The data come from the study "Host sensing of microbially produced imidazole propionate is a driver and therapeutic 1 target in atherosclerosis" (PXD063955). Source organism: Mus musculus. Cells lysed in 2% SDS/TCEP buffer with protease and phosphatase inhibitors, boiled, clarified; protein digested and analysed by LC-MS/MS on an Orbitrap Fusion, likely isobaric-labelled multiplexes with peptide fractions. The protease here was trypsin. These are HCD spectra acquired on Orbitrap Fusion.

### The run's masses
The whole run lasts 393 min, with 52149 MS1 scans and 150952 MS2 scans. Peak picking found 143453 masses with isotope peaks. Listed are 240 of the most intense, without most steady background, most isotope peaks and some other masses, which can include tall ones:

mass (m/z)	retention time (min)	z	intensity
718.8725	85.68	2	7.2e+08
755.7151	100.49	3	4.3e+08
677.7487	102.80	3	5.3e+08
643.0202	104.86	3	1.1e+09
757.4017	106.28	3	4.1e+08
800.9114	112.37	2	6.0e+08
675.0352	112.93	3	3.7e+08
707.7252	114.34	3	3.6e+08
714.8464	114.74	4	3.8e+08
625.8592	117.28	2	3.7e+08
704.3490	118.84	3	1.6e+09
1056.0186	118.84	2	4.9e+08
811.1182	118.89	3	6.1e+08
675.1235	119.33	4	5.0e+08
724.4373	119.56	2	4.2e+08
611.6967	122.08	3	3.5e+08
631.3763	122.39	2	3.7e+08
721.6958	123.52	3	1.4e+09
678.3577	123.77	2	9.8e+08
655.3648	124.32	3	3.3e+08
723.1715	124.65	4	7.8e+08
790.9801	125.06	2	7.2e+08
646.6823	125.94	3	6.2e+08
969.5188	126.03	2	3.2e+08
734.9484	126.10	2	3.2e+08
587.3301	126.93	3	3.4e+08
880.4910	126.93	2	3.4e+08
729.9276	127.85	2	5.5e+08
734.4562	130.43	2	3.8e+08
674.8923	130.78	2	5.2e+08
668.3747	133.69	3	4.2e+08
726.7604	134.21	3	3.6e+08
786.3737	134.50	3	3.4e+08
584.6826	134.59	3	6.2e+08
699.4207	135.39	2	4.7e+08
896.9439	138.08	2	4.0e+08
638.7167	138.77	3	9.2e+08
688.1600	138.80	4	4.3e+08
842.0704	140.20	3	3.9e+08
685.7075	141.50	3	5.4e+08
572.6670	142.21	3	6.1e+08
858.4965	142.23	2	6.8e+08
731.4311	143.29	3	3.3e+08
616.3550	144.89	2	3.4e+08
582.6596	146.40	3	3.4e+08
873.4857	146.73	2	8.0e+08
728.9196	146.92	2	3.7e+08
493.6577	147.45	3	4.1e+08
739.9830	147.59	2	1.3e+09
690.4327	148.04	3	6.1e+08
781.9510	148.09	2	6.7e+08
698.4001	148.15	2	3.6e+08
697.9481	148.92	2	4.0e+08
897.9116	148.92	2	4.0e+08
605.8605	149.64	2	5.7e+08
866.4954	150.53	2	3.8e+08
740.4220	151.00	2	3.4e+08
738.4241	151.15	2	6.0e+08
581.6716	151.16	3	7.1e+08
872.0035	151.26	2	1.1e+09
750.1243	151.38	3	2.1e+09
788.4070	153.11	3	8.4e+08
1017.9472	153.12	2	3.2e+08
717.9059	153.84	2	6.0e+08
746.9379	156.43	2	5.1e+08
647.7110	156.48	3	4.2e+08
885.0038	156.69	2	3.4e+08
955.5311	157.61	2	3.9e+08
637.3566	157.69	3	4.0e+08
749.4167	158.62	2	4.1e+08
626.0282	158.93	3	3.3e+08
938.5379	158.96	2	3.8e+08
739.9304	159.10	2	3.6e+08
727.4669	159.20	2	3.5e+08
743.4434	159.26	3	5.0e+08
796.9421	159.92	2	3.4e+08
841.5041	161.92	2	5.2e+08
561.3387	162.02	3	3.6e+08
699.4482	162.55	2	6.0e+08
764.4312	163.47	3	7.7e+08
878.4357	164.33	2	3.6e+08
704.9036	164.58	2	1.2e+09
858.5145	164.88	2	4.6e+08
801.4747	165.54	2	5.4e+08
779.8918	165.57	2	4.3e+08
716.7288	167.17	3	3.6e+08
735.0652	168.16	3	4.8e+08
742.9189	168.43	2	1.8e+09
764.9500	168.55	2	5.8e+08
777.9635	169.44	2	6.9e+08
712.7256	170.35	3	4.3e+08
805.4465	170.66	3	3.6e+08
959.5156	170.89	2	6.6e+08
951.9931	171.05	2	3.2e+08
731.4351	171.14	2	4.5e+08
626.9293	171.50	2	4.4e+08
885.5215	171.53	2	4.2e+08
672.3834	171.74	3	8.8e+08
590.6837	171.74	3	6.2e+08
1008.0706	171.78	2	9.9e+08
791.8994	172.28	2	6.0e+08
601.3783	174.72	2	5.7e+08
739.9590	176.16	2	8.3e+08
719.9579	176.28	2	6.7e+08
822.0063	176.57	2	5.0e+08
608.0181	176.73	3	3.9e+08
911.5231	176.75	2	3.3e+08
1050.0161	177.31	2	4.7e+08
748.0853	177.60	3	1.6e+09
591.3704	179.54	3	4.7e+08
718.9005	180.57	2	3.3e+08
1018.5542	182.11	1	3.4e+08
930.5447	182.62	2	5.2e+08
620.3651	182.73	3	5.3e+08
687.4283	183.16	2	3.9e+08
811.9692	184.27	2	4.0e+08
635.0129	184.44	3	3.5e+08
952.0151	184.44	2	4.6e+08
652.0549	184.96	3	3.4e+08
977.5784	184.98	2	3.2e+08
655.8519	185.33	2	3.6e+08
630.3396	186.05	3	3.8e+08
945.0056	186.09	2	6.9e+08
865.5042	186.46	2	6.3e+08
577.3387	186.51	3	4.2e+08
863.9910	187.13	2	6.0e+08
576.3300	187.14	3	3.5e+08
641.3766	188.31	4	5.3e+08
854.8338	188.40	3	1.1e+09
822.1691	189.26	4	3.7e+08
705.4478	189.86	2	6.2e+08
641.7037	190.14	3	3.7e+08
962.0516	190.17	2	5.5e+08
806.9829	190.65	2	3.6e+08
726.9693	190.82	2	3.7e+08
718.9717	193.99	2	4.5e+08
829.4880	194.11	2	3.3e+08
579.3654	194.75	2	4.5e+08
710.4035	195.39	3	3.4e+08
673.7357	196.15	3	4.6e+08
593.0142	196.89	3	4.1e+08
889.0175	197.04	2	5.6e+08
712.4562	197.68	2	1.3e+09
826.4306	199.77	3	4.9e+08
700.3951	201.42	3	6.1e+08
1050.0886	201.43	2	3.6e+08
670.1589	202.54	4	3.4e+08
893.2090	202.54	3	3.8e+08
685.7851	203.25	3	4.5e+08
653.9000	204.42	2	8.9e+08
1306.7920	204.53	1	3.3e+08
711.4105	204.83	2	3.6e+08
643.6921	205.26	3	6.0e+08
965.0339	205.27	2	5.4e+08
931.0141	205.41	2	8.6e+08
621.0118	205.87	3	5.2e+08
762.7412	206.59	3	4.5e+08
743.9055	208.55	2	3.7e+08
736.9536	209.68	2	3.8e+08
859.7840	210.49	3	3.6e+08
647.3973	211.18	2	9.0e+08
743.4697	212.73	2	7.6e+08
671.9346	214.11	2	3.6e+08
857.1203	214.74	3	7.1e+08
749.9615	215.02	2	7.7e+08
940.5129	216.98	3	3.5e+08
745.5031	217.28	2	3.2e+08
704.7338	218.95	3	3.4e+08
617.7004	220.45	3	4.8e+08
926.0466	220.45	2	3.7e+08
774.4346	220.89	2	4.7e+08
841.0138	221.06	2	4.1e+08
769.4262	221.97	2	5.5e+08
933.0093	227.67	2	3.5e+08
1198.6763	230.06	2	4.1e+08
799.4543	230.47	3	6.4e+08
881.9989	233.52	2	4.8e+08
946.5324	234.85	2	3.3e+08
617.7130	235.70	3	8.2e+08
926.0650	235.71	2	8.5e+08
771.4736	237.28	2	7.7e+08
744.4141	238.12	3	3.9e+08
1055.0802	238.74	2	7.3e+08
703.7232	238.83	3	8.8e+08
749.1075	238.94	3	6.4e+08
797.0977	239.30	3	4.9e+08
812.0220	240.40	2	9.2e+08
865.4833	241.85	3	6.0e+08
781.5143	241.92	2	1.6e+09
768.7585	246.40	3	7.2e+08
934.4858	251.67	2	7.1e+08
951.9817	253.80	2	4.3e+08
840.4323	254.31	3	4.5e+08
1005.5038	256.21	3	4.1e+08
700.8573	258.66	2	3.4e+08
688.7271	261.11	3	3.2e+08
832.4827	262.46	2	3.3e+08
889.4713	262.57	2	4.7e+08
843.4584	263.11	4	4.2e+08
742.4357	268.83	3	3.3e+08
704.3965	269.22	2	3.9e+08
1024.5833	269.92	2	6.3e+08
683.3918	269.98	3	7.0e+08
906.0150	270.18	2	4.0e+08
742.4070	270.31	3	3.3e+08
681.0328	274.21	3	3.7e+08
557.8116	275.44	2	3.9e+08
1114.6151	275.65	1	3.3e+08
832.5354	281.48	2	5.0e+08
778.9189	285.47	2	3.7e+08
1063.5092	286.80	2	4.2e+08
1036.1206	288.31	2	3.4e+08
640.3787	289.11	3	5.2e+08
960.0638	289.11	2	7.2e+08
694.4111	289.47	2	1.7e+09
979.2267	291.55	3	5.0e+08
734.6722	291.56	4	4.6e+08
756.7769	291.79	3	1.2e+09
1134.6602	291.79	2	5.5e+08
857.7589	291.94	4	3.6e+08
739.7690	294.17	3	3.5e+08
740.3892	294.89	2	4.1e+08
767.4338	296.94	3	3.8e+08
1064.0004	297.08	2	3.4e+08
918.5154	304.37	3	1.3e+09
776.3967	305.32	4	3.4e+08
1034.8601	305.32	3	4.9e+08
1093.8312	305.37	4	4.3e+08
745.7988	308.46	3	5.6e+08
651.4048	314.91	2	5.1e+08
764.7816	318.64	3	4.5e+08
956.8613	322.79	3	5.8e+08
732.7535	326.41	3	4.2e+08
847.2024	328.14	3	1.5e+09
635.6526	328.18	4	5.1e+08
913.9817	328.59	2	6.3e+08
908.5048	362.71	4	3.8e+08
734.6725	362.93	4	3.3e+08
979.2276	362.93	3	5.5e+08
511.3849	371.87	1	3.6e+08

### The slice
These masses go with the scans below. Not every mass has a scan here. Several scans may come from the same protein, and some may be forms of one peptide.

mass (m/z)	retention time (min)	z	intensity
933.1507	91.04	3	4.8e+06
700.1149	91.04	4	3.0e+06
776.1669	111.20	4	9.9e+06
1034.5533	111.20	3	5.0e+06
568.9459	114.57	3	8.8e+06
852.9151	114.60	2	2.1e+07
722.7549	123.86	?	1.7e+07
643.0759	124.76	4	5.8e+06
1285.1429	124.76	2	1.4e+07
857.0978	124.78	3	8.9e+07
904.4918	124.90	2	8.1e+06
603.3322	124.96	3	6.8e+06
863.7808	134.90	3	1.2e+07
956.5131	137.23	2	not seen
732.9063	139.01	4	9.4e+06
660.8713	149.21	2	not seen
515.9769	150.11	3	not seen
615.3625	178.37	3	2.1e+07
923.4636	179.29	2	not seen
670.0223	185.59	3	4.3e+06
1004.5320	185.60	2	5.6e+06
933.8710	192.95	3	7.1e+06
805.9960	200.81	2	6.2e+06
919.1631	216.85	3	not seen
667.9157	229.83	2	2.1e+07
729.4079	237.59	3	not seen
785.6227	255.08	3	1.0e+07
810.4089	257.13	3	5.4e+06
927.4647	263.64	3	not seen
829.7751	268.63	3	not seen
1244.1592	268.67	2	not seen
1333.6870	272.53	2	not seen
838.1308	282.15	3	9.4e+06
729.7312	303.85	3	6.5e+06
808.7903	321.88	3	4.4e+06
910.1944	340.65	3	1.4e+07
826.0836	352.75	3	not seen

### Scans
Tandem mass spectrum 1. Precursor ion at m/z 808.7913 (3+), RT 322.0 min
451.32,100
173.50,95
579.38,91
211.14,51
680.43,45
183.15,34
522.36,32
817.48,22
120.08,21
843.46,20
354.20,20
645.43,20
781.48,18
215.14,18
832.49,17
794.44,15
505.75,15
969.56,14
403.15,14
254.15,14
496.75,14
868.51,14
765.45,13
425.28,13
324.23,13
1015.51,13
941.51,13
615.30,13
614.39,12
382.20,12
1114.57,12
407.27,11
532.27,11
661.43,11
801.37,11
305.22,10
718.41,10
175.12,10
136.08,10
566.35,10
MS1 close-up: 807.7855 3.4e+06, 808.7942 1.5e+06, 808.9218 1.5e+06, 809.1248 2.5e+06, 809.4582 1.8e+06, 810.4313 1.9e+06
Sequence: LTGEDVFGITVPLITSTTGAK[TMTpro]
Certainty: 90%
Matched peaks: {"451.32": "y1+", "579.38": "y3+", "211.14": "int PL", "680.43": "y4+", "183.15": "int PL-CO", "522.36": "y2+", "120.08": "immonium F", "781.48": "y5+", "215.14": "b2+", "969.56": "y7+", "403.15": "int TGED", "254.15": "b3-H2O+", "868.51": "y6+", "425.28": "int PLIT", "324.23": "int PLI", "1015.51": "b10-H2O+", "615.30": "b6+", "1114.57": "b11-H2O+", "801.37": "b8-H2O+", "305.22": "intact tag", "718.41": "y18+++"}

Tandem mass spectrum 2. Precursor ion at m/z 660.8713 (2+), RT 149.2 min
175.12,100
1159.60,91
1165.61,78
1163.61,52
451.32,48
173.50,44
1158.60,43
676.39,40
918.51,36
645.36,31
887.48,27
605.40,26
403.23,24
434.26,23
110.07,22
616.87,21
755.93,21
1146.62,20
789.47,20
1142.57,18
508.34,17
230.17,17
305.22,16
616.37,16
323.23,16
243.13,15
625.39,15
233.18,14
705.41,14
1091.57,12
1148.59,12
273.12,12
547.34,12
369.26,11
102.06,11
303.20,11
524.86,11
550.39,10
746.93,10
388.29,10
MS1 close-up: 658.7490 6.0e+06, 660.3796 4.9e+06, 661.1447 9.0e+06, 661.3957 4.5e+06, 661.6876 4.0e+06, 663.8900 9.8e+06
Sequence: [TMTpro]-ELELELDR
Certainty: 99%
Matched peaks: {"175.12": "y1+", "676.39": "b3+", "918.51": "b5+", "645.36": "y5+", "887.48": "y7+", "403.23": "y3+", "434.26": "b1+", "1146.62": "b7+", "789.47": "b4+", "305.22": "intact tag", "273.12": "y2-NH3+", "547.34": "b2+", "102.06": "immonium E"}

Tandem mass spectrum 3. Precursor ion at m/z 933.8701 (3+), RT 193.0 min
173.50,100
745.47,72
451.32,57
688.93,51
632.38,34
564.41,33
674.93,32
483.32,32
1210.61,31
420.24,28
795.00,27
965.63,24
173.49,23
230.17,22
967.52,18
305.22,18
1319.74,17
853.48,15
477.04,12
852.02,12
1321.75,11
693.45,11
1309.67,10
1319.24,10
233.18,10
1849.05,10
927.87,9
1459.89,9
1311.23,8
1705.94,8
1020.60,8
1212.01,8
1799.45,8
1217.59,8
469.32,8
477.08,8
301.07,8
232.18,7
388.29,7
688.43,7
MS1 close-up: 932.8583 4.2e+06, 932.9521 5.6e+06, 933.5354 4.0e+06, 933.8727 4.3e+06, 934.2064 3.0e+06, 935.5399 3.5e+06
Sequence: [TMTpro]-DLK[TMTpro]PSNLLVNENC[Carbamidomethyl]ELK[TMTpro] selected as M+1
Certainty: 99%
Matched peaks: {"745.47": "b8++", "451.32": "y1+", "688.93": "b7++", "632.38": "b6++", "564.41": "y2+", "483.32": "b3++", "1210.61": "y7+", "420.24": "b1+", "795.00": "b9++", "965.63": "b3+", "967.52": "y5+", "305.22": "intact tag", "853.48": "y4+", "852.02": "b10++", "693.45": "y3+", "1309.67": "y8+", "927.87": "precursor-NH3+++"}

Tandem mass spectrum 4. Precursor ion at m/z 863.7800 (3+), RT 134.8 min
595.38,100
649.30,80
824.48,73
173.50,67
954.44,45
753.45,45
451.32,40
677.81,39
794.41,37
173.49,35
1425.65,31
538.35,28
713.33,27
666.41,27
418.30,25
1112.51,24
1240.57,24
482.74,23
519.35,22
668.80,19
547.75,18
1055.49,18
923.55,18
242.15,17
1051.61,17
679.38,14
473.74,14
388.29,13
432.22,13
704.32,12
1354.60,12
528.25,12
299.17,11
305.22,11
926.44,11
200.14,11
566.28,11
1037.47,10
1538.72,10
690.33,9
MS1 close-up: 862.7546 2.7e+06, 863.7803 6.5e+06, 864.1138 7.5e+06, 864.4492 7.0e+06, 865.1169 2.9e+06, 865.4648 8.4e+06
Sequence: [TMTpro]-LTC[Carbamidomethyl]DC[Carbamidomethyl]TGQGGAIQVASAGSK[TMTpro]
Certainty: 99%
Matched peaks: {"595.38": "y3+", "824.48": "y6+", "954.44": "b5+", "753.45": "y5+", "451.32": "y1+", "794.41": "b4+", "1425.65": "b11+", "538.35": "y2+", "666.41": "y4+", "418.30": "b1+", "1112.51": "b7+", "1240.57": "b8+", "519.35": "b2+", "1055.49": "b6+", "923.55": "y7+", "242.15": "int IQ", "1051.61": "y8+", "679.38": "b3+", "1354.60": "b10+", "299.17": "int QVA", "305.22": "intact tag", "926.44": "a5+", "1037.47": "b6-H2O+", "1538.72": "b12+"}

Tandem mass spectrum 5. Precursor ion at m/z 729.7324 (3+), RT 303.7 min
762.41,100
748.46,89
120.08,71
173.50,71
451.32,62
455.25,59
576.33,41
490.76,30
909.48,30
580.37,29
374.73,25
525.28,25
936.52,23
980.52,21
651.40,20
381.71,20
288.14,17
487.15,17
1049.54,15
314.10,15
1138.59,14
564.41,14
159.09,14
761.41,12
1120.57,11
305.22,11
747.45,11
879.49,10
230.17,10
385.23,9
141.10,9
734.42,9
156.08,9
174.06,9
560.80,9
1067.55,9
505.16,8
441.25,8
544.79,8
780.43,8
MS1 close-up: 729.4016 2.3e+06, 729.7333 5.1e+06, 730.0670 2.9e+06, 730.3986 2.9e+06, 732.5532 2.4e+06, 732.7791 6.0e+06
Sequence: [TMTpro]-GVDWFASAIGMPAEK[TMTpro]
Certainty: 99%
Matched peaks: {"762.41": "b4+", "748.46": "y4+", "120.08": "immonium F", "451.32": "y1+", "576.33": "b3+", "909.48": "b5+", "580.37": "y2+", "374.73": "y4++", "936.52": "y6+", "980.52": "b6+", "651.40": "y3+", "1049.54": "b7-H2O+", "1138.59": "b8+", "159.09": "immonium W", "1120.57": "b8-H2O+", "305.22": "intact tag", "879.49": "y5+", "734.42": "a4+", "1067.55": "b7+"}

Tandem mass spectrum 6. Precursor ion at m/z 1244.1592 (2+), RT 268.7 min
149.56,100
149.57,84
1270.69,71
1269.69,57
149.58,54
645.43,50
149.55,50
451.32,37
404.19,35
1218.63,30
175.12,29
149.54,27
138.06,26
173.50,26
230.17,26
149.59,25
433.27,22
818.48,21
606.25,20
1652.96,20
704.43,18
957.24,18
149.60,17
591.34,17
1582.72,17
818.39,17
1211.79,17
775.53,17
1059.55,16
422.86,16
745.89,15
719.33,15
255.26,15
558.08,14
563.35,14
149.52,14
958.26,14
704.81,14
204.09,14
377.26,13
Sequence: [TMTpro]-GAGTLGGPSTDPLAGLVLSDNDR
Certainty: 99%
Matched peaks: {"1270.69": "y12+ M+1", "1269.69": "y12+", "404.19": "y3+", "1218.63": "b11+", "175.12": "y1+", "433.27": "b2+", "818.48": "b7+", "606.25": "y5+", "704.43": "b5+", "591.34": "b4+", "818.39": "y7+", "1059.55": "y10+", "719.33": "y6+", "563.35": "a4+"}

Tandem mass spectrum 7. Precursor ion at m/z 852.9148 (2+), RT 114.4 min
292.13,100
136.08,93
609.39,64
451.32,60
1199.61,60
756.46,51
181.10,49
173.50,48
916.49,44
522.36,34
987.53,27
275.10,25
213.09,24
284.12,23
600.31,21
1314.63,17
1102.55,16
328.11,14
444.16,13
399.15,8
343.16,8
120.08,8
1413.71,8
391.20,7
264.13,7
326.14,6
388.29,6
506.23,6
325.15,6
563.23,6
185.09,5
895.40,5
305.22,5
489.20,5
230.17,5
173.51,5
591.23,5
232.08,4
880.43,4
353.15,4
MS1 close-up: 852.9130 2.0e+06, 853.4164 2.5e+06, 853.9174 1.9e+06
Sequence: YQVDPDAC[Carbamidomethyl]FSAK[TMTpro]
Certainty: 99%
Matched peaks: {"292.13": "b2+", "136.08": "immonium Y", "609.39": "y3+", "451.32": "y1+", "1199.61": "y8+", "756.46": "y4+", "916.49": "y5+", "522.36": "y2+", "987.53": "y6+", "275.10": "b2-NH3+", "213.09": "int DP", "284.12": "int PDA", "600.31": "y8++", "1314.63": "y9+", "1102.55": "y7+", "328.11": "int DPD", "444.16": "int PDAC[Carbamidomethyl]", "399.15": "int DPDA", "343.16": "int QVD", "120.08": "immonium F", "1413.71": "y10+", "391.20": "b3+", "264.13": "a2+", "506.23": "b4+", "185.09": "int DP-CO", "305.22": "intact tag", "489.20": "b4-NH3+", "591.23": "int PDAC[Carbamidomethyl]F", "232.08": "int AC[Carbamidomethyl]"}

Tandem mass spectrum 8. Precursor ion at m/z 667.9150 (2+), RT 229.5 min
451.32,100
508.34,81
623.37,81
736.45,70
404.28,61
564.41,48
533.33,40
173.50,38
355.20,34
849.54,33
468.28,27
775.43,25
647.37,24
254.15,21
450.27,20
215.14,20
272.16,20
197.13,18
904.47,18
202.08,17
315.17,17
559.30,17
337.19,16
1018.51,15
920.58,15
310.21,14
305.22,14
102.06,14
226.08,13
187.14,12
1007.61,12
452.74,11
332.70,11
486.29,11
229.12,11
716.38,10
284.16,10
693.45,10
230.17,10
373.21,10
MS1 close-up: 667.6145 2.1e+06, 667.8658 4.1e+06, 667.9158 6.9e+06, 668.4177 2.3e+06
Sequence: LTLSALLDGK[TMTpro]
Certainty: 65%
Alternative assignments: LTLSALIDGK[TMTpro] (35%)
The I/L forms fit the peaks equally well.
Matched peaks for the first candidate: {"451.32": "y1+", "508.34": "y2+", "623.37": "y3+", "736.45": "y4+", "849.54": "y5+", "468.28": "b5-H2O+", "254.15": "int LSA-H2O", "215.14": "b2+", "272.16": "int LSA", "197.13": "b2-H2O+", "920.58": "y6+", "310.21": "b3-H2O+", "305.22": "intact tag", "187.14": "a2+", "1007.61": "y7+", "486.29": "b5+", "229.12": "int LD", "373.21": "int TLSA"}

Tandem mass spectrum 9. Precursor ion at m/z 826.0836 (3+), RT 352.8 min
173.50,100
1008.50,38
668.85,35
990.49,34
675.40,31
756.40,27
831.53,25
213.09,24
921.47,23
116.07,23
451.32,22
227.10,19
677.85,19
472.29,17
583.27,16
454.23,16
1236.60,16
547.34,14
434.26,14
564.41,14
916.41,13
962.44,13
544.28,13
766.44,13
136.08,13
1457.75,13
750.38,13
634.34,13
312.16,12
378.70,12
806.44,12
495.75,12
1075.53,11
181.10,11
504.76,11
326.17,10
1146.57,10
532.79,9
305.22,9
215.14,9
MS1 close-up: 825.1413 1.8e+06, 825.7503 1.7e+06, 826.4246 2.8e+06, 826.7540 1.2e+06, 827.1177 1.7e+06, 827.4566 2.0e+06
Sequence: [TMTpro]-EIQMDSPMLLSDLPDLQEP selected as M+1
Certainty: 90%
Matched peaks: {"1008.50": "b6+", "990.49": "b6-H2O+", "675.40": "b3+", "921.47": "b5+", "116.07": "y1+", "227.10": "y2-H2O+", "583.27": "y5-H2O+", "454.23": "int PDLQ", "1236.60": "b8+", "547.34": "b2+", "434.26": "b1+", "806.44": "b4+", "326.17": "int DLP", "305.22": "intact tag"}

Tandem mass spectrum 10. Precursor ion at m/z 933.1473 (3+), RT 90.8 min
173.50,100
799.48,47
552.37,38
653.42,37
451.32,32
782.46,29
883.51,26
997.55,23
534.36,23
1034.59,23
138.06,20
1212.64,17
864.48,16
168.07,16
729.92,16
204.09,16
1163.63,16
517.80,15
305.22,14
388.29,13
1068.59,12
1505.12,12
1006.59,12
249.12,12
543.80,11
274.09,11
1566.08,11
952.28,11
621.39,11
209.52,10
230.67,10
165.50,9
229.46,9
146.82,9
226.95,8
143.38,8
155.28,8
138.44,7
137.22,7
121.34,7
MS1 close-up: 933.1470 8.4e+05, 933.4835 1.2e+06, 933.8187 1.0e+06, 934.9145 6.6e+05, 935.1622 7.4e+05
Sequence: TK[TMTpro]SENGLEFTSSGSANTETTK[TMTpro]
Certainty: 99%
Matched peaks: {"552.37": "y2+", "653.42": "y3+", "451.32": "y1+", "782.46": "y4+", "883.51": "y5+", "997.55": "y6+", "534.36": "b2+", "1034.59": "b7+", "1212.64": "y9+", "864.48": "b5+", "1163.63": "b8+", "517.80": "b7++", "305.22": "intact tag", "1068.59": "y7+", "1006.59": "a7+", "249.12": "int FT", "621.39": "b3+"}

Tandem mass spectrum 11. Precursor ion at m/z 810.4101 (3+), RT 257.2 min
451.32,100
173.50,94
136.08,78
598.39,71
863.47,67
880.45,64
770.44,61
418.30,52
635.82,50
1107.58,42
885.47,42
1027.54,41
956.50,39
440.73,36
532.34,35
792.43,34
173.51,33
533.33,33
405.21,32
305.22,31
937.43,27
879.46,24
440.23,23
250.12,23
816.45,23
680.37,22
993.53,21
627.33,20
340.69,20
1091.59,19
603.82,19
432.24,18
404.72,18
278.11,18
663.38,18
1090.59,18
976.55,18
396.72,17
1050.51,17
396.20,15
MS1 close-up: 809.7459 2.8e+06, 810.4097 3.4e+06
Sequence: [TMTpro]-VQMESSTAFYDYHDK[TMTpro]
Certainty: 60%
Alternative assignments: something else (40%)
Matched peaks: {"451.32": "y1+", "136.08": "immonium Y", "532.34": "b2+", "792.43": "b4+", "305.22": "intact tag", "879.46": "b5+", "663.38": "b3+", "1050.51": "b7-NH3+"}
Probable co-eluting peptide: [TMTpro]-LNMEAINYM[Oxidation]AADGDFK[TMTpro] (3+), giving y2+ 598.39, y4+ 770.44, b5+ 863.47, y5+ 885.47, y6+ 956.50, b6+ 976.55, y7+ 1027.54, b7+ 1090.59

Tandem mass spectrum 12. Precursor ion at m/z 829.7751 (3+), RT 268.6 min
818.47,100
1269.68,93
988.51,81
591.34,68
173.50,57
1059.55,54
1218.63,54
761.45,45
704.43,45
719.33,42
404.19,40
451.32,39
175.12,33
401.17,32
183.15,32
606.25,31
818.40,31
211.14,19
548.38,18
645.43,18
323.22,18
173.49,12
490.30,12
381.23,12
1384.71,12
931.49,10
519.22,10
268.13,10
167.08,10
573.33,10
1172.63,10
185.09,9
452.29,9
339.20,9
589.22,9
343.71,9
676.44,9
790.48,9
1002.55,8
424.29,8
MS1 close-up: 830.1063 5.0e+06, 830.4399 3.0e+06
Same neutral mass as scan 6, at another charge and at about the same time. Recurring here: that scan's b11+, y1+, y3+, y5+, y6+, y7+, y10+ and y12+.
Sequence: [TMTpro]-GAGTLGGPSTDPLAGLVLSDNDR
Certainty: 99%
Matched peaks: {"818.47": "b7+", "1269.68": "y12+", "988.51": "y9+", "591.34": "b4+", "1059.55": "y10+", "1218.63": "b11+", "761.45": "b6+", "704.43": "b5+", "719.33": "y6+", "404.19": "y3+", "175.12": "y1+", "401.17": "int PSTD", "183.15": "int PL-CO", "606.25": "y5+", "818.40": "y7+", "211.14": "int PL", "490.30": "b3+", "1384.71": "y13+", "931.49": "y8+", "519.22": "y4+", "167.08": "int PS-H2O", "573.33": "b4-H2O+", "1172.63": "y11+", "185.09": "int PS", "452.29": "int PLAGL", "339.20": "int PLAG", "589.22": "y5-NH3+", "676.44": "a5+", "790.48": "a7+", "1002.55": "b9+"}

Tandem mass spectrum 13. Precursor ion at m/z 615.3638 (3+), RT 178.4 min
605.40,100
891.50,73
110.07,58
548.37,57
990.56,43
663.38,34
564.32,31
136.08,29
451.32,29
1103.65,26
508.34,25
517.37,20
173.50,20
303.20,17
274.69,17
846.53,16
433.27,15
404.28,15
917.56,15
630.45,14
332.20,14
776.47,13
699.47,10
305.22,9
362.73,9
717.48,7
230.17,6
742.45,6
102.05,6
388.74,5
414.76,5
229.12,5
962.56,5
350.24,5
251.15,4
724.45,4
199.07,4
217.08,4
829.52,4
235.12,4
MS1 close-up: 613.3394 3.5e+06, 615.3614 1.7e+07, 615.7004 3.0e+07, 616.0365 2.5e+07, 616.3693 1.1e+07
Sequence: [TMTpro]-VILSEAYTDPK[TMTpro]
Certainty: 99%
Matched peaks: {"548.37": "y2+", "136.08": "immonium Y", "451.32": "y1+", "517.37": "b2+", "274.69": "y2++", "846.53": "b5+", "404.28": "b1+", "917.56": "b6+", "630.45": "b3+", "699.47": "b4-H2O+", "305.22": "intact tag", "717.48": "b4+", "102.05": "immonium E"}
Probable co-eluting peptide: [TMTpro]-QMVIDVLHPGK[TMTpro] (3+), giving y2+ 508.34, b2+ 564.32, y3+ 605.40, b3+ 663.38, y4+ 742.45, b4+ 776.47, b5+ 891.50, b6+ 990.56, b7+ 1103.65

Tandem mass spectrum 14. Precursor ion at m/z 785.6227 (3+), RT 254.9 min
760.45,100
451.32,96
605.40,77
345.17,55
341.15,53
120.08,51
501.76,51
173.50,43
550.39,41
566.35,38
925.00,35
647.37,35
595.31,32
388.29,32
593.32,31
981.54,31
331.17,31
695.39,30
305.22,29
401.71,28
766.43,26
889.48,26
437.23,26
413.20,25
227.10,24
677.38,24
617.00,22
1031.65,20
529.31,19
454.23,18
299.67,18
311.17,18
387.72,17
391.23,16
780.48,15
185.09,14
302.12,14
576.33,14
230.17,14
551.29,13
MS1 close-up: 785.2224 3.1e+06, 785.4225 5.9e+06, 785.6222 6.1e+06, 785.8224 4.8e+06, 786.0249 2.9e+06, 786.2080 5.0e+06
Sequence: no peptide assigned

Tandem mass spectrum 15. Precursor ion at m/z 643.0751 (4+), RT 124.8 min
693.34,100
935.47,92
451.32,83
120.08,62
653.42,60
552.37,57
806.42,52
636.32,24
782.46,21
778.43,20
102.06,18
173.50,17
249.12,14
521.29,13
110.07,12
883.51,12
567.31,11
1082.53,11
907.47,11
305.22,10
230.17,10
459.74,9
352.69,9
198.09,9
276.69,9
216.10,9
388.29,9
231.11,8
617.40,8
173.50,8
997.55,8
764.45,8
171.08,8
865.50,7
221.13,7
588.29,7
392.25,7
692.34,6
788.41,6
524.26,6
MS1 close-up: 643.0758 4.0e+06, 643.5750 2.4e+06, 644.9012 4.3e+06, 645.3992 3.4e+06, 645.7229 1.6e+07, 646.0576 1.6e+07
Compared with scan 10, the neutral mass is about 228.15 Da lighter. The peaks in common include that scan's y1+, y2+, y3+, y4+, y5+ and y6+. Moved by the same mass: that scan's b5+ to 636.32 (b3+ here), b7+ to 806.42 (b5+ here), b8+ to 935.47 (b6+ here).
Sequence: [TMTpro]-SEN[Deamidated]GLEFTSSGSANTETTK[TMTpro]
Certainty: 99%
Matched peaks: {"693.34": "b4+", "935.47": "b6+", "451.32": "y1+", "120.08": "immonium F", "653.42": "y3+", "552.37": "y2+", "806.42": "b5+", "636.32": "b3+", "782.46": "y4+", "778.43": "a5+", "102.06": "immonium E", "249.12": "int FT", "521.29": "b2+", "883.51": "y5+", "1082.53": "b7+", "907.47": "a6+", "305.22": "intact tag", "198.09": "int NT-H2O", "276.69": "y2++", "216.10": "int NT", "231.11": "int FT-H2O", "997.55": "y6+", "764.45": "y4-H2O+", "865.50": "y5-H2O+", "221.13": "int FT-CO", "392.25": "b1+", "788.41": "b5-H2O+"}

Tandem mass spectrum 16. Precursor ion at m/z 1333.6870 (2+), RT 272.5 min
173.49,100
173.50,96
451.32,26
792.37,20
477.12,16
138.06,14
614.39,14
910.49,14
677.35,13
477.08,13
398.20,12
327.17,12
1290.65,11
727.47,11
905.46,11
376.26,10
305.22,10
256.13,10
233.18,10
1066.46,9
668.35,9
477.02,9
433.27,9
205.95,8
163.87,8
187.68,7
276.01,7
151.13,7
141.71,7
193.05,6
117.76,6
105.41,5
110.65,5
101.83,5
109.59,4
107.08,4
Sequence: [TMTpro]-GAEDDLNTVAAGTMTGMLYK[TMTpro]
Certainty: 90%
Matched peaks: {"451.32": "y1+", "792.37": "b5+", "614.39": "y2+", "677.35": "b4+", "1290.65": "b10+", "727.47": "y3+", "905.46": "b6+", "305.22": "intact tag", "433.27": "b2+"}

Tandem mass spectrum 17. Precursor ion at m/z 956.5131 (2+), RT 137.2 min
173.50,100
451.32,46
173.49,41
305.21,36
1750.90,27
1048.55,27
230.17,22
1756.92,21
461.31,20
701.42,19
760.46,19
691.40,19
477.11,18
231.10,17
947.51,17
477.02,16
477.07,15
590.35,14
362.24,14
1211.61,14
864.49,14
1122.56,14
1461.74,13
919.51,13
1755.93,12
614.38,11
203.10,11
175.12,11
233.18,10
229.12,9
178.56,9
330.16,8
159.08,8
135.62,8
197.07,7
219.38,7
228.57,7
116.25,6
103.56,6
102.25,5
Sequence: [TMTpro]-GVETVEEYSYK[TMTpro]
Certainty: 99%
Matched peaks: {"451.32": "y1+", "305.21": "intact tag", "1048.55": "b7+", "461.31": "b2+", "701.42": "y3+", "691.40": "b4+", "947.51": "precursor-H2O++", "590.35": "b3+", "362.24": "b1+", "1211.61": "b8+", "864.49": "y4+", "1122.56": "y6+", "919.51": "b6+", "614.38": "y2+", "330.16": "int VET"}

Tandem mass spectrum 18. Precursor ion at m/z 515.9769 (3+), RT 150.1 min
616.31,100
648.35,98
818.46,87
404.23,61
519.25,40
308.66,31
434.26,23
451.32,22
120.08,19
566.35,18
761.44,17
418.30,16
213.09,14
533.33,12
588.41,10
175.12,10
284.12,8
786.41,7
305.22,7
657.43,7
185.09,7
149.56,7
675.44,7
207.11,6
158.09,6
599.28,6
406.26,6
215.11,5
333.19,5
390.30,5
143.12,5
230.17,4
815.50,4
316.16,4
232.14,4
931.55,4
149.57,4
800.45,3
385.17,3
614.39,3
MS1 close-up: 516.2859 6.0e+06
Sequence: [TMTpro]-IVASASFDK[TMTpro]
Certainty: 99%
Matched peaks: {"451.32": "y1+", "120.08": "immonium F", "566.35": "y2+", "418.30": "b1+", "588.41": "b3+", "305.22": "intact tag", "657.43": "b4-H2O+", "675.44": "b4+", "390.30": "a1+", "815.50": "b6-H2O+", "800.45": "y4+"}

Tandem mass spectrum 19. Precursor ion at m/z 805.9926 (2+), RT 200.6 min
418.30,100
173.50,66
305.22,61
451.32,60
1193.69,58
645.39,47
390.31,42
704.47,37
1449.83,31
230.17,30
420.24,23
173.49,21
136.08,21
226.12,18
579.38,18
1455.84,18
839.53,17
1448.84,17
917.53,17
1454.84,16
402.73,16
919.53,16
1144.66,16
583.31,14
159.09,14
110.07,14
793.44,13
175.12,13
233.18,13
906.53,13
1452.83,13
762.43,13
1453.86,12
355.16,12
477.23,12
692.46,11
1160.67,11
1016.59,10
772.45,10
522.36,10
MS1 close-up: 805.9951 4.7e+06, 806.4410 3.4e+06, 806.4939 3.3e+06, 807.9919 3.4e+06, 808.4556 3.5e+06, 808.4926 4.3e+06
Sequence: [TMTpro]-LPQEFLQK[TMTpro]
Certainty: 99%
Matched peaks: {"418.30": "b1+", "305.22": "intact tag", "451.32": "y1+", "1193.69": "y7+", "390.31": "a1+", "579.38": "y2+", "839.53": "y4+", "919.53": "b5+", "355.16": "int PQE", "692.46": "y3+", "1160.67": "b7+", "772.45": "b4+"}

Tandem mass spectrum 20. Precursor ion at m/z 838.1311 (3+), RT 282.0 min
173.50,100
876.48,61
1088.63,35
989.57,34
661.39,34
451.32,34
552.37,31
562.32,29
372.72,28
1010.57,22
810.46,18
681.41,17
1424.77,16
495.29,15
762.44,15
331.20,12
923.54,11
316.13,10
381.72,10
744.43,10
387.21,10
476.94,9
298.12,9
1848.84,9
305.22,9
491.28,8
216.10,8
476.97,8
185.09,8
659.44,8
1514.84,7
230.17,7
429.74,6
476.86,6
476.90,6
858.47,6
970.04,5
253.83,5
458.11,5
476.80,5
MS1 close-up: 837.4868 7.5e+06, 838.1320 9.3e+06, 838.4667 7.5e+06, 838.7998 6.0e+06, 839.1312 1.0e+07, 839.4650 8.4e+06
Sequence: [TMTpro]-GEAVTNLVPSMVSLEETK[TMTpro]
Certainty: 99%
Matched peaks: {"876.48": "b6+", "1088.63": "b8+", "989.57": "b7+", "661.39": "b4+", "451.32": "y1+", "552.37": "y2+", "562.32": "b3+", "1010.57": "y6+", "810.46": "y4+", "681.41": "y3+", "1424.77": "y10+", "762.44": "b5+", "923.54": "y5+", "316.13": "int PSM", "744.43": "b5-H2O+", "298.12": "int PSM-H2O", "305.22": "intact tag", "491.28": "b2+", "216.10": "int TN", "185.09": "int PS", "858.47": "b6-H2O+"}

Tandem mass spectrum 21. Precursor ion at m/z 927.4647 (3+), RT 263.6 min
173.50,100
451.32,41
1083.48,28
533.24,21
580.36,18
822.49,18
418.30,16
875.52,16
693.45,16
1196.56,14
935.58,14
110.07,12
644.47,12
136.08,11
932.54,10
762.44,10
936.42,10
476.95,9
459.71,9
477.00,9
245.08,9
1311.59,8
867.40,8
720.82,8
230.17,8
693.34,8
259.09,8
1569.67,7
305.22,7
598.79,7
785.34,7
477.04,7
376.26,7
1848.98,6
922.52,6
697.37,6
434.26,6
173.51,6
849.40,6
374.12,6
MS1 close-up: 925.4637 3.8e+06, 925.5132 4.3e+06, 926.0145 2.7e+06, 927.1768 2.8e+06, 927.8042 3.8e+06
Sequence: [TMTpro]-ASDDSSSELDEEYLIELEK[TMTpro]
Certainty: 99%
Matched peaks: {"451.32": "y1+", "1083.48": "b8+", "580.36": "y2+", "822.49": "y4+", "693.45": "y3+", "1196.56": "b9+", "935.58": "y5+", "136.08": "immonium Y", "936.42": "b7-H2O+", "245.08": "int DE", "1311.59": "b10+", "867.40": "b6+", "693.34": "b4+", "259.09": "int EE", "1569.67": "b12+", "305.22": "intact tag", "376.26": "b1+", "849.40": "b6-H2O+", "374.12": "int DEE"}

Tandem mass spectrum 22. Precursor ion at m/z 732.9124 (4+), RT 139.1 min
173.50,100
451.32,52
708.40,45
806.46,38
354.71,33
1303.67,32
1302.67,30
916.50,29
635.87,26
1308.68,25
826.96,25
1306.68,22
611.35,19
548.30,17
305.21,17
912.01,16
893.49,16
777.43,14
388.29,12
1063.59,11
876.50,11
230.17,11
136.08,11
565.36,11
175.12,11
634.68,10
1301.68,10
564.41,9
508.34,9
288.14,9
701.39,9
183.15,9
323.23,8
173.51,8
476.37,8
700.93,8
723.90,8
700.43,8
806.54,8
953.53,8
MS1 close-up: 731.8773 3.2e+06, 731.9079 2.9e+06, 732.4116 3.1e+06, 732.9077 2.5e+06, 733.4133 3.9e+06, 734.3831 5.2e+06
Sequence: MERPGPGIK[TMTpro]PGEVVATSPLPC[Carbamidomethyl]K[TMTpro]
Certainty: 90%
Matched peaks: {"451.32": "y1+", "708.40": "y3+", "354.71": "y3++", "635.87": "b9++", "826.96": "b13++", "611.35": "y2+", "305.21": "intact tag", "912.01": "b15++", "777.43": "b12++", "876.50": "b14++", "953.53": "b16-H2O++"}

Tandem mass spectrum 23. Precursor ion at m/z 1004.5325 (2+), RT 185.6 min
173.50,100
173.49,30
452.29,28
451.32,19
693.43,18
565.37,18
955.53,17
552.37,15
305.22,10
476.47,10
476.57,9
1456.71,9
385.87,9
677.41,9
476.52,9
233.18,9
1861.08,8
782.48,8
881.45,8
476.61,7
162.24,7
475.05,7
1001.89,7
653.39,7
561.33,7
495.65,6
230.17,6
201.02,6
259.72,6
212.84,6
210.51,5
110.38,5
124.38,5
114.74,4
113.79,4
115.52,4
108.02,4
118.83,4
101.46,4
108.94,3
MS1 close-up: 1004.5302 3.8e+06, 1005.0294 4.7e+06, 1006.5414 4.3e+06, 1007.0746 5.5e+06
Sequence: [TMTpro]-FIQFDQEEDTK[TMTpro]
Certainty: 99%
Matched peaks: {"452.29": "b1+", "451.32": "y1+", "693.43": "b3+", "565.37": "b2+", "955.53": "b5+", "552.37": "y2+", "305.22": "intact tag", "1456.71": "b9+"}

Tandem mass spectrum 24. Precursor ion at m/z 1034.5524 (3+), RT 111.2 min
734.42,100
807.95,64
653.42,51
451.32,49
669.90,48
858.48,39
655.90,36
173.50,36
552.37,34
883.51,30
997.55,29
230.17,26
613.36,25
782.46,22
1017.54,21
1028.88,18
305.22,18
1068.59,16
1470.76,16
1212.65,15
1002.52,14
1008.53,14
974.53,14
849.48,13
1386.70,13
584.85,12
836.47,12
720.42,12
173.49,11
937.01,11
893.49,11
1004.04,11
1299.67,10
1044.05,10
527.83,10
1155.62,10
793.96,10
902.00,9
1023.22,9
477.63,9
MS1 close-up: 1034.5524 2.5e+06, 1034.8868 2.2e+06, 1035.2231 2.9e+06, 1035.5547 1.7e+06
Against scan 10, the neutral mass is about 304.22 Da heavier. Recurring here: that scan's y1+, y2+, y3+, y4+, y5+, y6+, y7+ and y9+. Shifted by that mass, divided by the ion's charge: scan 10's b7++ to 669.90.
Sequence: [TMTpro]-TK[TMTpro]SENGLEFTSSGSANTETTK[TMTpro]
Certainty: 99%
Matched peaks: {"734.42": "b8++", "807.95": "b9++", "653.42": "y3+", "451.32": "y1+", "669.90": "b7++", "858.48": "b10++", "552.37": "y2+", "883.51": "y5+", "997.55": "y6+", "613.36": "b6++", "782.46": "y4+", "1017.54": "b14++", "1028.88": "precursor-NH3+++", "305.22": "intact tag", "1068.59": "y7+", "1212.65": "y9+", "1008.53": "b14-H2O++", "849.48": "b10-H2O++", "1386.70": "y11+", "584.85": "b5++", "937.01": "b12-NH3++", "1299.67": "y10+", "1044.05": "b15-H2O++", "527.83": "b4++", "1155.62": "y8+", "902.00": "b11++"}

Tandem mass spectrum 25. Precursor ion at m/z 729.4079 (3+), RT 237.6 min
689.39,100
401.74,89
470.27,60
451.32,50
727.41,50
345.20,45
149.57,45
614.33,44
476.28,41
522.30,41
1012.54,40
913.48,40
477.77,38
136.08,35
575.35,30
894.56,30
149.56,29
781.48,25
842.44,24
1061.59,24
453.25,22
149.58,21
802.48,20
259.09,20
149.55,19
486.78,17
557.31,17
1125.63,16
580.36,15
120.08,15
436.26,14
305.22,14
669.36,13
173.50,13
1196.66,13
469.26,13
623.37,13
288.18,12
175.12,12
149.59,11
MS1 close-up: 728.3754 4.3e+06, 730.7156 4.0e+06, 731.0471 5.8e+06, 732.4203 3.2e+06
Sequence: [TMTpro]-GNVNLSTAIVADLGSPPTR
Certainty: 99%
Matched peaks: {"689.39": "b4+", "470.27": "y4+", "727.41": "y7+", "614.33": "y6+", "476.28": "b2+", "1012.54": "y10+", "913.48": "y9+", "575.35": "b3+", "842.44": "y8+", "1061.59": "b8+", "453.25": "y4-NH3+", "802.48": "b5+", "557.31": "y5+", "1125.63": "y11+", "305.22": "intact tag", "1196.66": "y12+", "175.12": "y1+"}

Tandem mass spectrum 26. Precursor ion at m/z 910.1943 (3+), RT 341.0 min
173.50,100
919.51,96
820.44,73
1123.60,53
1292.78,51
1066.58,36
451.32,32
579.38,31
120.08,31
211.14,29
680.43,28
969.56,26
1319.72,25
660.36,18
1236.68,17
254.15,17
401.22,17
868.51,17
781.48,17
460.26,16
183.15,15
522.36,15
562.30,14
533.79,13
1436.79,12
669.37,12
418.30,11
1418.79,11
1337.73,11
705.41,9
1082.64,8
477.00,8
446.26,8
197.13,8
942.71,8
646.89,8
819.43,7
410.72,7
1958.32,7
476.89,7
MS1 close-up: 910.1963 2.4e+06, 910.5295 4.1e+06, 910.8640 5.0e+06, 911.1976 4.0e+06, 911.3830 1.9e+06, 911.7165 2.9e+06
Compared with scan 1, the neutral mass is about 304.21 Da heavier. Recurring here: that scan's y1+, y2+, y3+, y4+, y5+, y6+ and y7+. Moved by the same mass: scan 1's b6+ to 919.51.
Sequence: [TMTpro]-LTGEDVFGITVPLITSTTGAK[TMTpro]
Certainty: 99%
Matched peaks: {"919.51": "b6+", "820.44": "b5+", "1123.60": "b8+", "1292.78": "y10+", "1066.58": "b7+", "451.32": "y1+", "579.38": "y3+", "120.08": "immonium F", "211.14": "int PL", "680.43": "y4+", "969.56": "y7+", "1319.72": "b10-H2O+", "1236.68": "b9+", "868.51": "y6+", "781.48": "y5+", "183.15": "int PL-CO", "522.36": "y2+", "1436.79": "b11+", "418.30": "b1+", "1418.79": "b11-H2O+", "1337.73": "b10+", "705.41": "b4+", "1082.64": "y8+", "197.13": "int VP", "646.89": "y10++"}

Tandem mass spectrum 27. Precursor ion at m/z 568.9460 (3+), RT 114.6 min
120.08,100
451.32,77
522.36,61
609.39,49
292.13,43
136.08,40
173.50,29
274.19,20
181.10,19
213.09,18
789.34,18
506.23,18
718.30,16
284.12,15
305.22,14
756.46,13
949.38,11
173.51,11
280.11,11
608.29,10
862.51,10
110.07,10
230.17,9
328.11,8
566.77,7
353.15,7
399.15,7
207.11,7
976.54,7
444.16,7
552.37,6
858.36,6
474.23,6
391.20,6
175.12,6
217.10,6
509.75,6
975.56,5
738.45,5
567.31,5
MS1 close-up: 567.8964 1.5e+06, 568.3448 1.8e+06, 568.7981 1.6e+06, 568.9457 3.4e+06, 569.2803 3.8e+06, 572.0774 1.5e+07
The same neutral mass as scan 7, in a different charge state and at about the same time. Recurring here: that scan's b2+, b3+, b4+, y1+, y2+, y3+ and y4+.
Sequence: YQVDPDAC[Carbamidomethyl]FSAK[TMTpro]
Certainty: 99%
Matched peaks: {"120.08": "immonium F", "451.32": "y1+", "522.36": "y2+", "609.39": "y3+", "292.13": "b2+", "136.08": "immonium Y", "213.09": "int DP", "789.34": "b7+", "506.23": "b4+", "718.30": "b6+", "284.12": "int PDA", "305.22": "intact tag", "756.46": "y4+", "949.38": "b8+", "328.11": "int DPD", "399.15": "int DPDA", "444.16": "int PDAC[Carbamidomethyl]", "391.20": "b3+", "738.45": "y4-H2O+"}

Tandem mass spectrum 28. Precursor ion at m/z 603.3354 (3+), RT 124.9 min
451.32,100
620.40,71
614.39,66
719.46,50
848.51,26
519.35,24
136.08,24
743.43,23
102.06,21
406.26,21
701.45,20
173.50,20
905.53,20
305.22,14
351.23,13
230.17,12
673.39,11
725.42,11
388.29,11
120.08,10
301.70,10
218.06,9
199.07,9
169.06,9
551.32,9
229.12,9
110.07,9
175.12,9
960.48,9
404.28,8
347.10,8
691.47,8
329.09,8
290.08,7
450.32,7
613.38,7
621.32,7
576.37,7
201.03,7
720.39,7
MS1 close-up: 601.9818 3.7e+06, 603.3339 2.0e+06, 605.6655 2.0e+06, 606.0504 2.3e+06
Sequence: [TMTpro]-TLTVEGC[Carbamidomethyl]EYK[TMTpro]
Certainty: 90%
Matched peaks: {"451.32": "y1+", "620.40": "b3+", "614.39": "y2+", "719.46": "b4+", "848.51": "b5+", "519.35": "b2+", "136.08": "immonium Y", "743.43": "y3+", "102.06": "immonium E", "406.26": "b1+", "701.45": "b4-H2O+", "905.53": "b6+", "305.22": "intact tag", "725.42": "y3-H2O+", "218.06": "int GC[Carbamidomethyl]", "229.12": "int VE", "960.48": "y5+", "347.10": "int EGC[Carbamidomethyl]", "691.47": "a4+", "329.09": "int EGC[Carbamidomethyl]-H2O", "290.08": "int C[Carbamidomethyl]E"}

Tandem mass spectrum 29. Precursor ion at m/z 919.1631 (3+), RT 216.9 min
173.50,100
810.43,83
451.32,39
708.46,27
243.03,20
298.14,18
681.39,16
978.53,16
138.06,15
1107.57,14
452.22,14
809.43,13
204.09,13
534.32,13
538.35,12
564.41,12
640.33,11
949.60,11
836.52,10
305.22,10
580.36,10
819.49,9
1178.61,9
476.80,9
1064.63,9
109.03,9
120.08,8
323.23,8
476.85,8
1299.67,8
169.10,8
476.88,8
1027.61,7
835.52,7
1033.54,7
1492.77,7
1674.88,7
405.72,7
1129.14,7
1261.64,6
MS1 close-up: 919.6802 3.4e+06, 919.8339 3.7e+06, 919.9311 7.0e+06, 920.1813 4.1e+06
Sequence: [TMTpro]-TGAFEPAEATVNAQDLQGSLK[TMTpro]
Certainty: 99%
Matched peaks: {"810.43": "b5+", "451.32": "y1+", "708.46": "y4+", "298.14": "int EPA", "681.39": "b4+", "978.53": "b7+", "1107.57": "b8+", "534.32": "b3+", "564.41": "y2+", "949.60": "y6+", "836.52": "y5+", "305.22": "intact tag", "819.49": "y5-NH3+", "1178.61": "b9+", "1064.63": "y7+", "120.08": "immonium F", "169.10": "int PA", "1492.77": "b12+", "1261.64": "b10-H2O+"}

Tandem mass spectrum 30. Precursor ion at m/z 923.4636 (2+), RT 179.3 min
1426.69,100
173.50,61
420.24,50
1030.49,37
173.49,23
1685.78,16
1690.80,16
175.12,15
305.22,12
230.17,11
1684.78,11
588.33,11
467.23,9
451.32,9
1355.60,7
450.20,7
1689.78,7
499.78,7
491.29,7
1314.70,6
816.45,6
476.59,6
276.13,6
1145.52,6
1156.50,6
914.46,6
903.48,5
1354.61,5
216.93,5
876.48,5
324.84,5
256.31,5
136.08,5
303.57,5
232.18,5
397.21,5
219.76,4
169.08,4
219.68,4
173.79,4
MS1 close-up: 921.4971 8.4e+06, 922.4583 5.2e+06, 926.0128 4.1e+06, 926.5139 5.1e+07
Sequence: [TMTpro]-DPALDSLAYEYER
Certainty: 99%
Matched peaks: {"1426.69": "y12+", "420.24": "b1+", "1030.49": "y8+", "175.12": "y1+", "305.22": "intact tag", "588.33": "b3+", "467.23": "y3+", "450.20": "y3-NH3+", "816.45": "b5+", "1145.52": "y9+", "914.46": "precursor-H2O++", "903.48": "b6+", "136.08": "immonium Y", "397.21": "int PALD"}

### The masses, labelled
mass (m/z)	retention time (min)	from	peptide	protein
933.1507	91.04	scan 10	TK[TMTpro]SENGLEFTSSGSANTETTK[TMTpro]	Vdac1
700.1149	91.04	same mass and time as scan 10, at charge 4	TK[TMTpro]SENGLEFTSSGSANTETTK[TMTpro]	Vdac1
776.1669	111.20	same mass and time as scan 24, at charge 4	[TMTpro]-TK[TMTpro]SENGLEFTSSGSANTETTK[TMTpro]	Vdac1
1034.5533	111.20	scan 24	[TMTpro]-TK[TMTpro]SENGLEFTSSGSANTETTK[TMTpro]	Vdac1
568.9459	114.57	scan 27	YQVDPDAC[Carbamidomethyl]FSAK[TMTpro]	Vdac1
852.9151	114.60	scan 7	YQVDPDAC[Carbamidomethyl]FSAK[TMTpro]	Vdac1
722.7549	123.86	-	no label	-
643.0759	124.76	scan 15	[TMTpro]-SEN[Deamidated]GLEFTSSGSANTETTK[TMTpro]	Vdac1
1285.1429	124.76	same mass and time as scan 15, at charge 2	[TMTpro]-SEN[Deamidated]GLEFTSSGSANTETTK[TMTpro]	Vdac1
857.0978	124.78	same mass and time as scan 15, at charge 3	[TMTpro]-SEN[Deamidated]GLEFTSSGSANTETTK[TMTpro]	Vdac1
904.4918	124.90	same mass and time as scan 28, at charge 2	[TMTpro]-TLTVEGC[Carbamidomethyl]EYK[TMTpro]	Psme4
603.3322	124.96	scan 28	[TMTpro]-TLTVEGC[Carbamidomethyl]EYK[TMTpro]	Psme4
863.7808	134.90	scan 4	[TMTpro]-LTC[Carbamidomethyl]DC[Carbamidomethyl]TGQGGAIQVASAGSK[TMTpro]	Tradd
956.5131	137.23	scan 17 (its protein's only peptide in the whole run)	[TMTpro]-GVETVEEYSYK[TMTpro]	Map3k4 (rests on one peptide)
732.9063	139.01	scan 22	MERPGPGIK[TMTpro]PGEVVATSPLPC[Carbamidomethyl]K[TMTpro]	Isyna1
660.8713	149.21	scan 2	[TMTpro]-ELELELDR	Hexim1
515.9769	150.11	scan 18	[TMTpro]-IVASASFDK[TMTpro]	Nle1
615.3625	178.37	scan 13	[TMTpro]-VILSEAYTDPK[TMTpro]	Tradd
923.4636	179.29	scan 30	[TMTpro]-DPALDSLAYEYER	Tradd
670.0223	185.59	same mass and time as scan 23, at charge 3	[TMTpro]-FIQFDQEEDTK[TMTpro]	Ufsp2
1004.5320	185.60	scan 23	[TMTpro]-FIQFDQEEDTK[TMTpro]	Ufsp2
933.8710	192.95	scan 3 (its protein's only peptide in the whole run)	[TMTpro]-DLK[TMTpro]PSNLLVNENC[Carbamidomethyl]ELK[TMTpro] selected as M+1	Mapk7 (rests on one peptide)
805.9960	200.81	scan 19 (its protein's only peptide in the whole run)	[TMTpro]-LPQEFLQK[TMTpro]	Cdk18 (rests on one peptide)
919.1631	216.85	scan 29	[TMTpro]-TGAFEPAEATVNAQDLQGSLK[TMTpro]	Nle1
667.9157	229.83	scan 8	LTLSALLDGK[TMTpro] (I or L uncertain)	Vdac1 (or a close relative)
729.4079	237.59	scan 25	[TMTpro]-GNVNLSTAIVADLGSPPTR	Mfsd10
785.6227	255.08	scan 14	no label	-
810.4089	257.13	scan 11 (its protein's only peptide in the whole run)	[TMTpro]-VQMESSTAFYDYHDK[TMTpro] (uncertain)	Xcr1, if the peptide is right (rests on one peptide)
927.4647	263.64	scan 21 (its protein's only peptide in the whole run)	[TMTpro]-ASDDSSSELDEEYLIELEK[TMTpro]	Ttc1 (rests on one peptide)
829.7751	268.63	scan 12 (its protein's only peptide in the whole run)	[TMTpro]-GAGTLGGPSTDPLAGLVLSDNDR	Mapk7 (rests on one peptide)
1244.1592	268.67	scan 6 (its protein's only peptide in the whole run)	[TMTpro]-GAGTLGGPSTDPLAGLVLSDNDR	Mapk7 (rests on one peptide)
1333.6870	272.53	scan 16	[TMTpro]-GAEDDLNTVAAGTMTGMLYK[TMTpro]	Timm23
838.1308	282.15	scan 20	[TMTpro]-GEAVTNLVPSMVSLEETK[TMTpro]	Psme4
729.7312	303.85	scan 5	[TMTpro]-GVDWFASAIGMPAEK[TMTpro]	Mfsd10
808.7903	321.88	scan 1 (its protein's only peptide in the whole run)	LTGEDVFGITVPLITSTTGAK[TMTpro]	Yars2 (rests on one peptide)
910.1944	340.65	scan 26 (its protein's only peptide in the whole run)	[TMTpro]-LTGEDVFGITVPLITSTTGAK[TMTpro]	Yars2 (rests on one peptide)
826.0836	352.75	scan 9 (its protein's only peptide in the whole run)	[TMTpro]-EIQMDSPMLLSDLPDLQEP selected as M+1	Mapk7 (rests on one peptide)

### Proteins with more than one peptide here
- Scans 3, 6, 9 and 12: 3 peptides of Mitogen-activated protein kinase 7 (Mapk7, Q9WVS8). These scans cover residues 182-197, 544-566 and 788-806 of its 806 residues.
- Scans 4, 13 and 30: 3 peptides of Tumor necrosis factor receptor type 1-associated DEATH domain protein (Tradd, Q3U0V2). These scans cover residues 26-36, 162-181 and 244-256 of its 310 residues.
- Scans 5 and 25: 2 peptides of Major facilitator superfamily domain-containing protein 10 (Mfsd10, Q9D2V8). These scans cover residues 68-82 and 156-174 of its 456 residues.
- Scans 7, 8, 10, 15, 24 and 27: 4 peptides of Non-selective voltage-gated ion channel VDAC1 (Vdac1, Q60932). These scans cover residues 46-66, 238-249 and 270-279 of its 296 residues. 1 of the peptides could also come from a close relative.
- Scans 18 and 29: 2 peptides of Notchless protein homolog 1 (Nle1, Q8VEJ4). These scans cover residues 303-323 and 386-394 of its 485 residues.
- Scans 20 and 28: 2 peptides of Proteasome activator complex subunit 4 (Psme4, Q5SSW2). These scans cover residues 833-850 and 952-961 of its 1843 residues.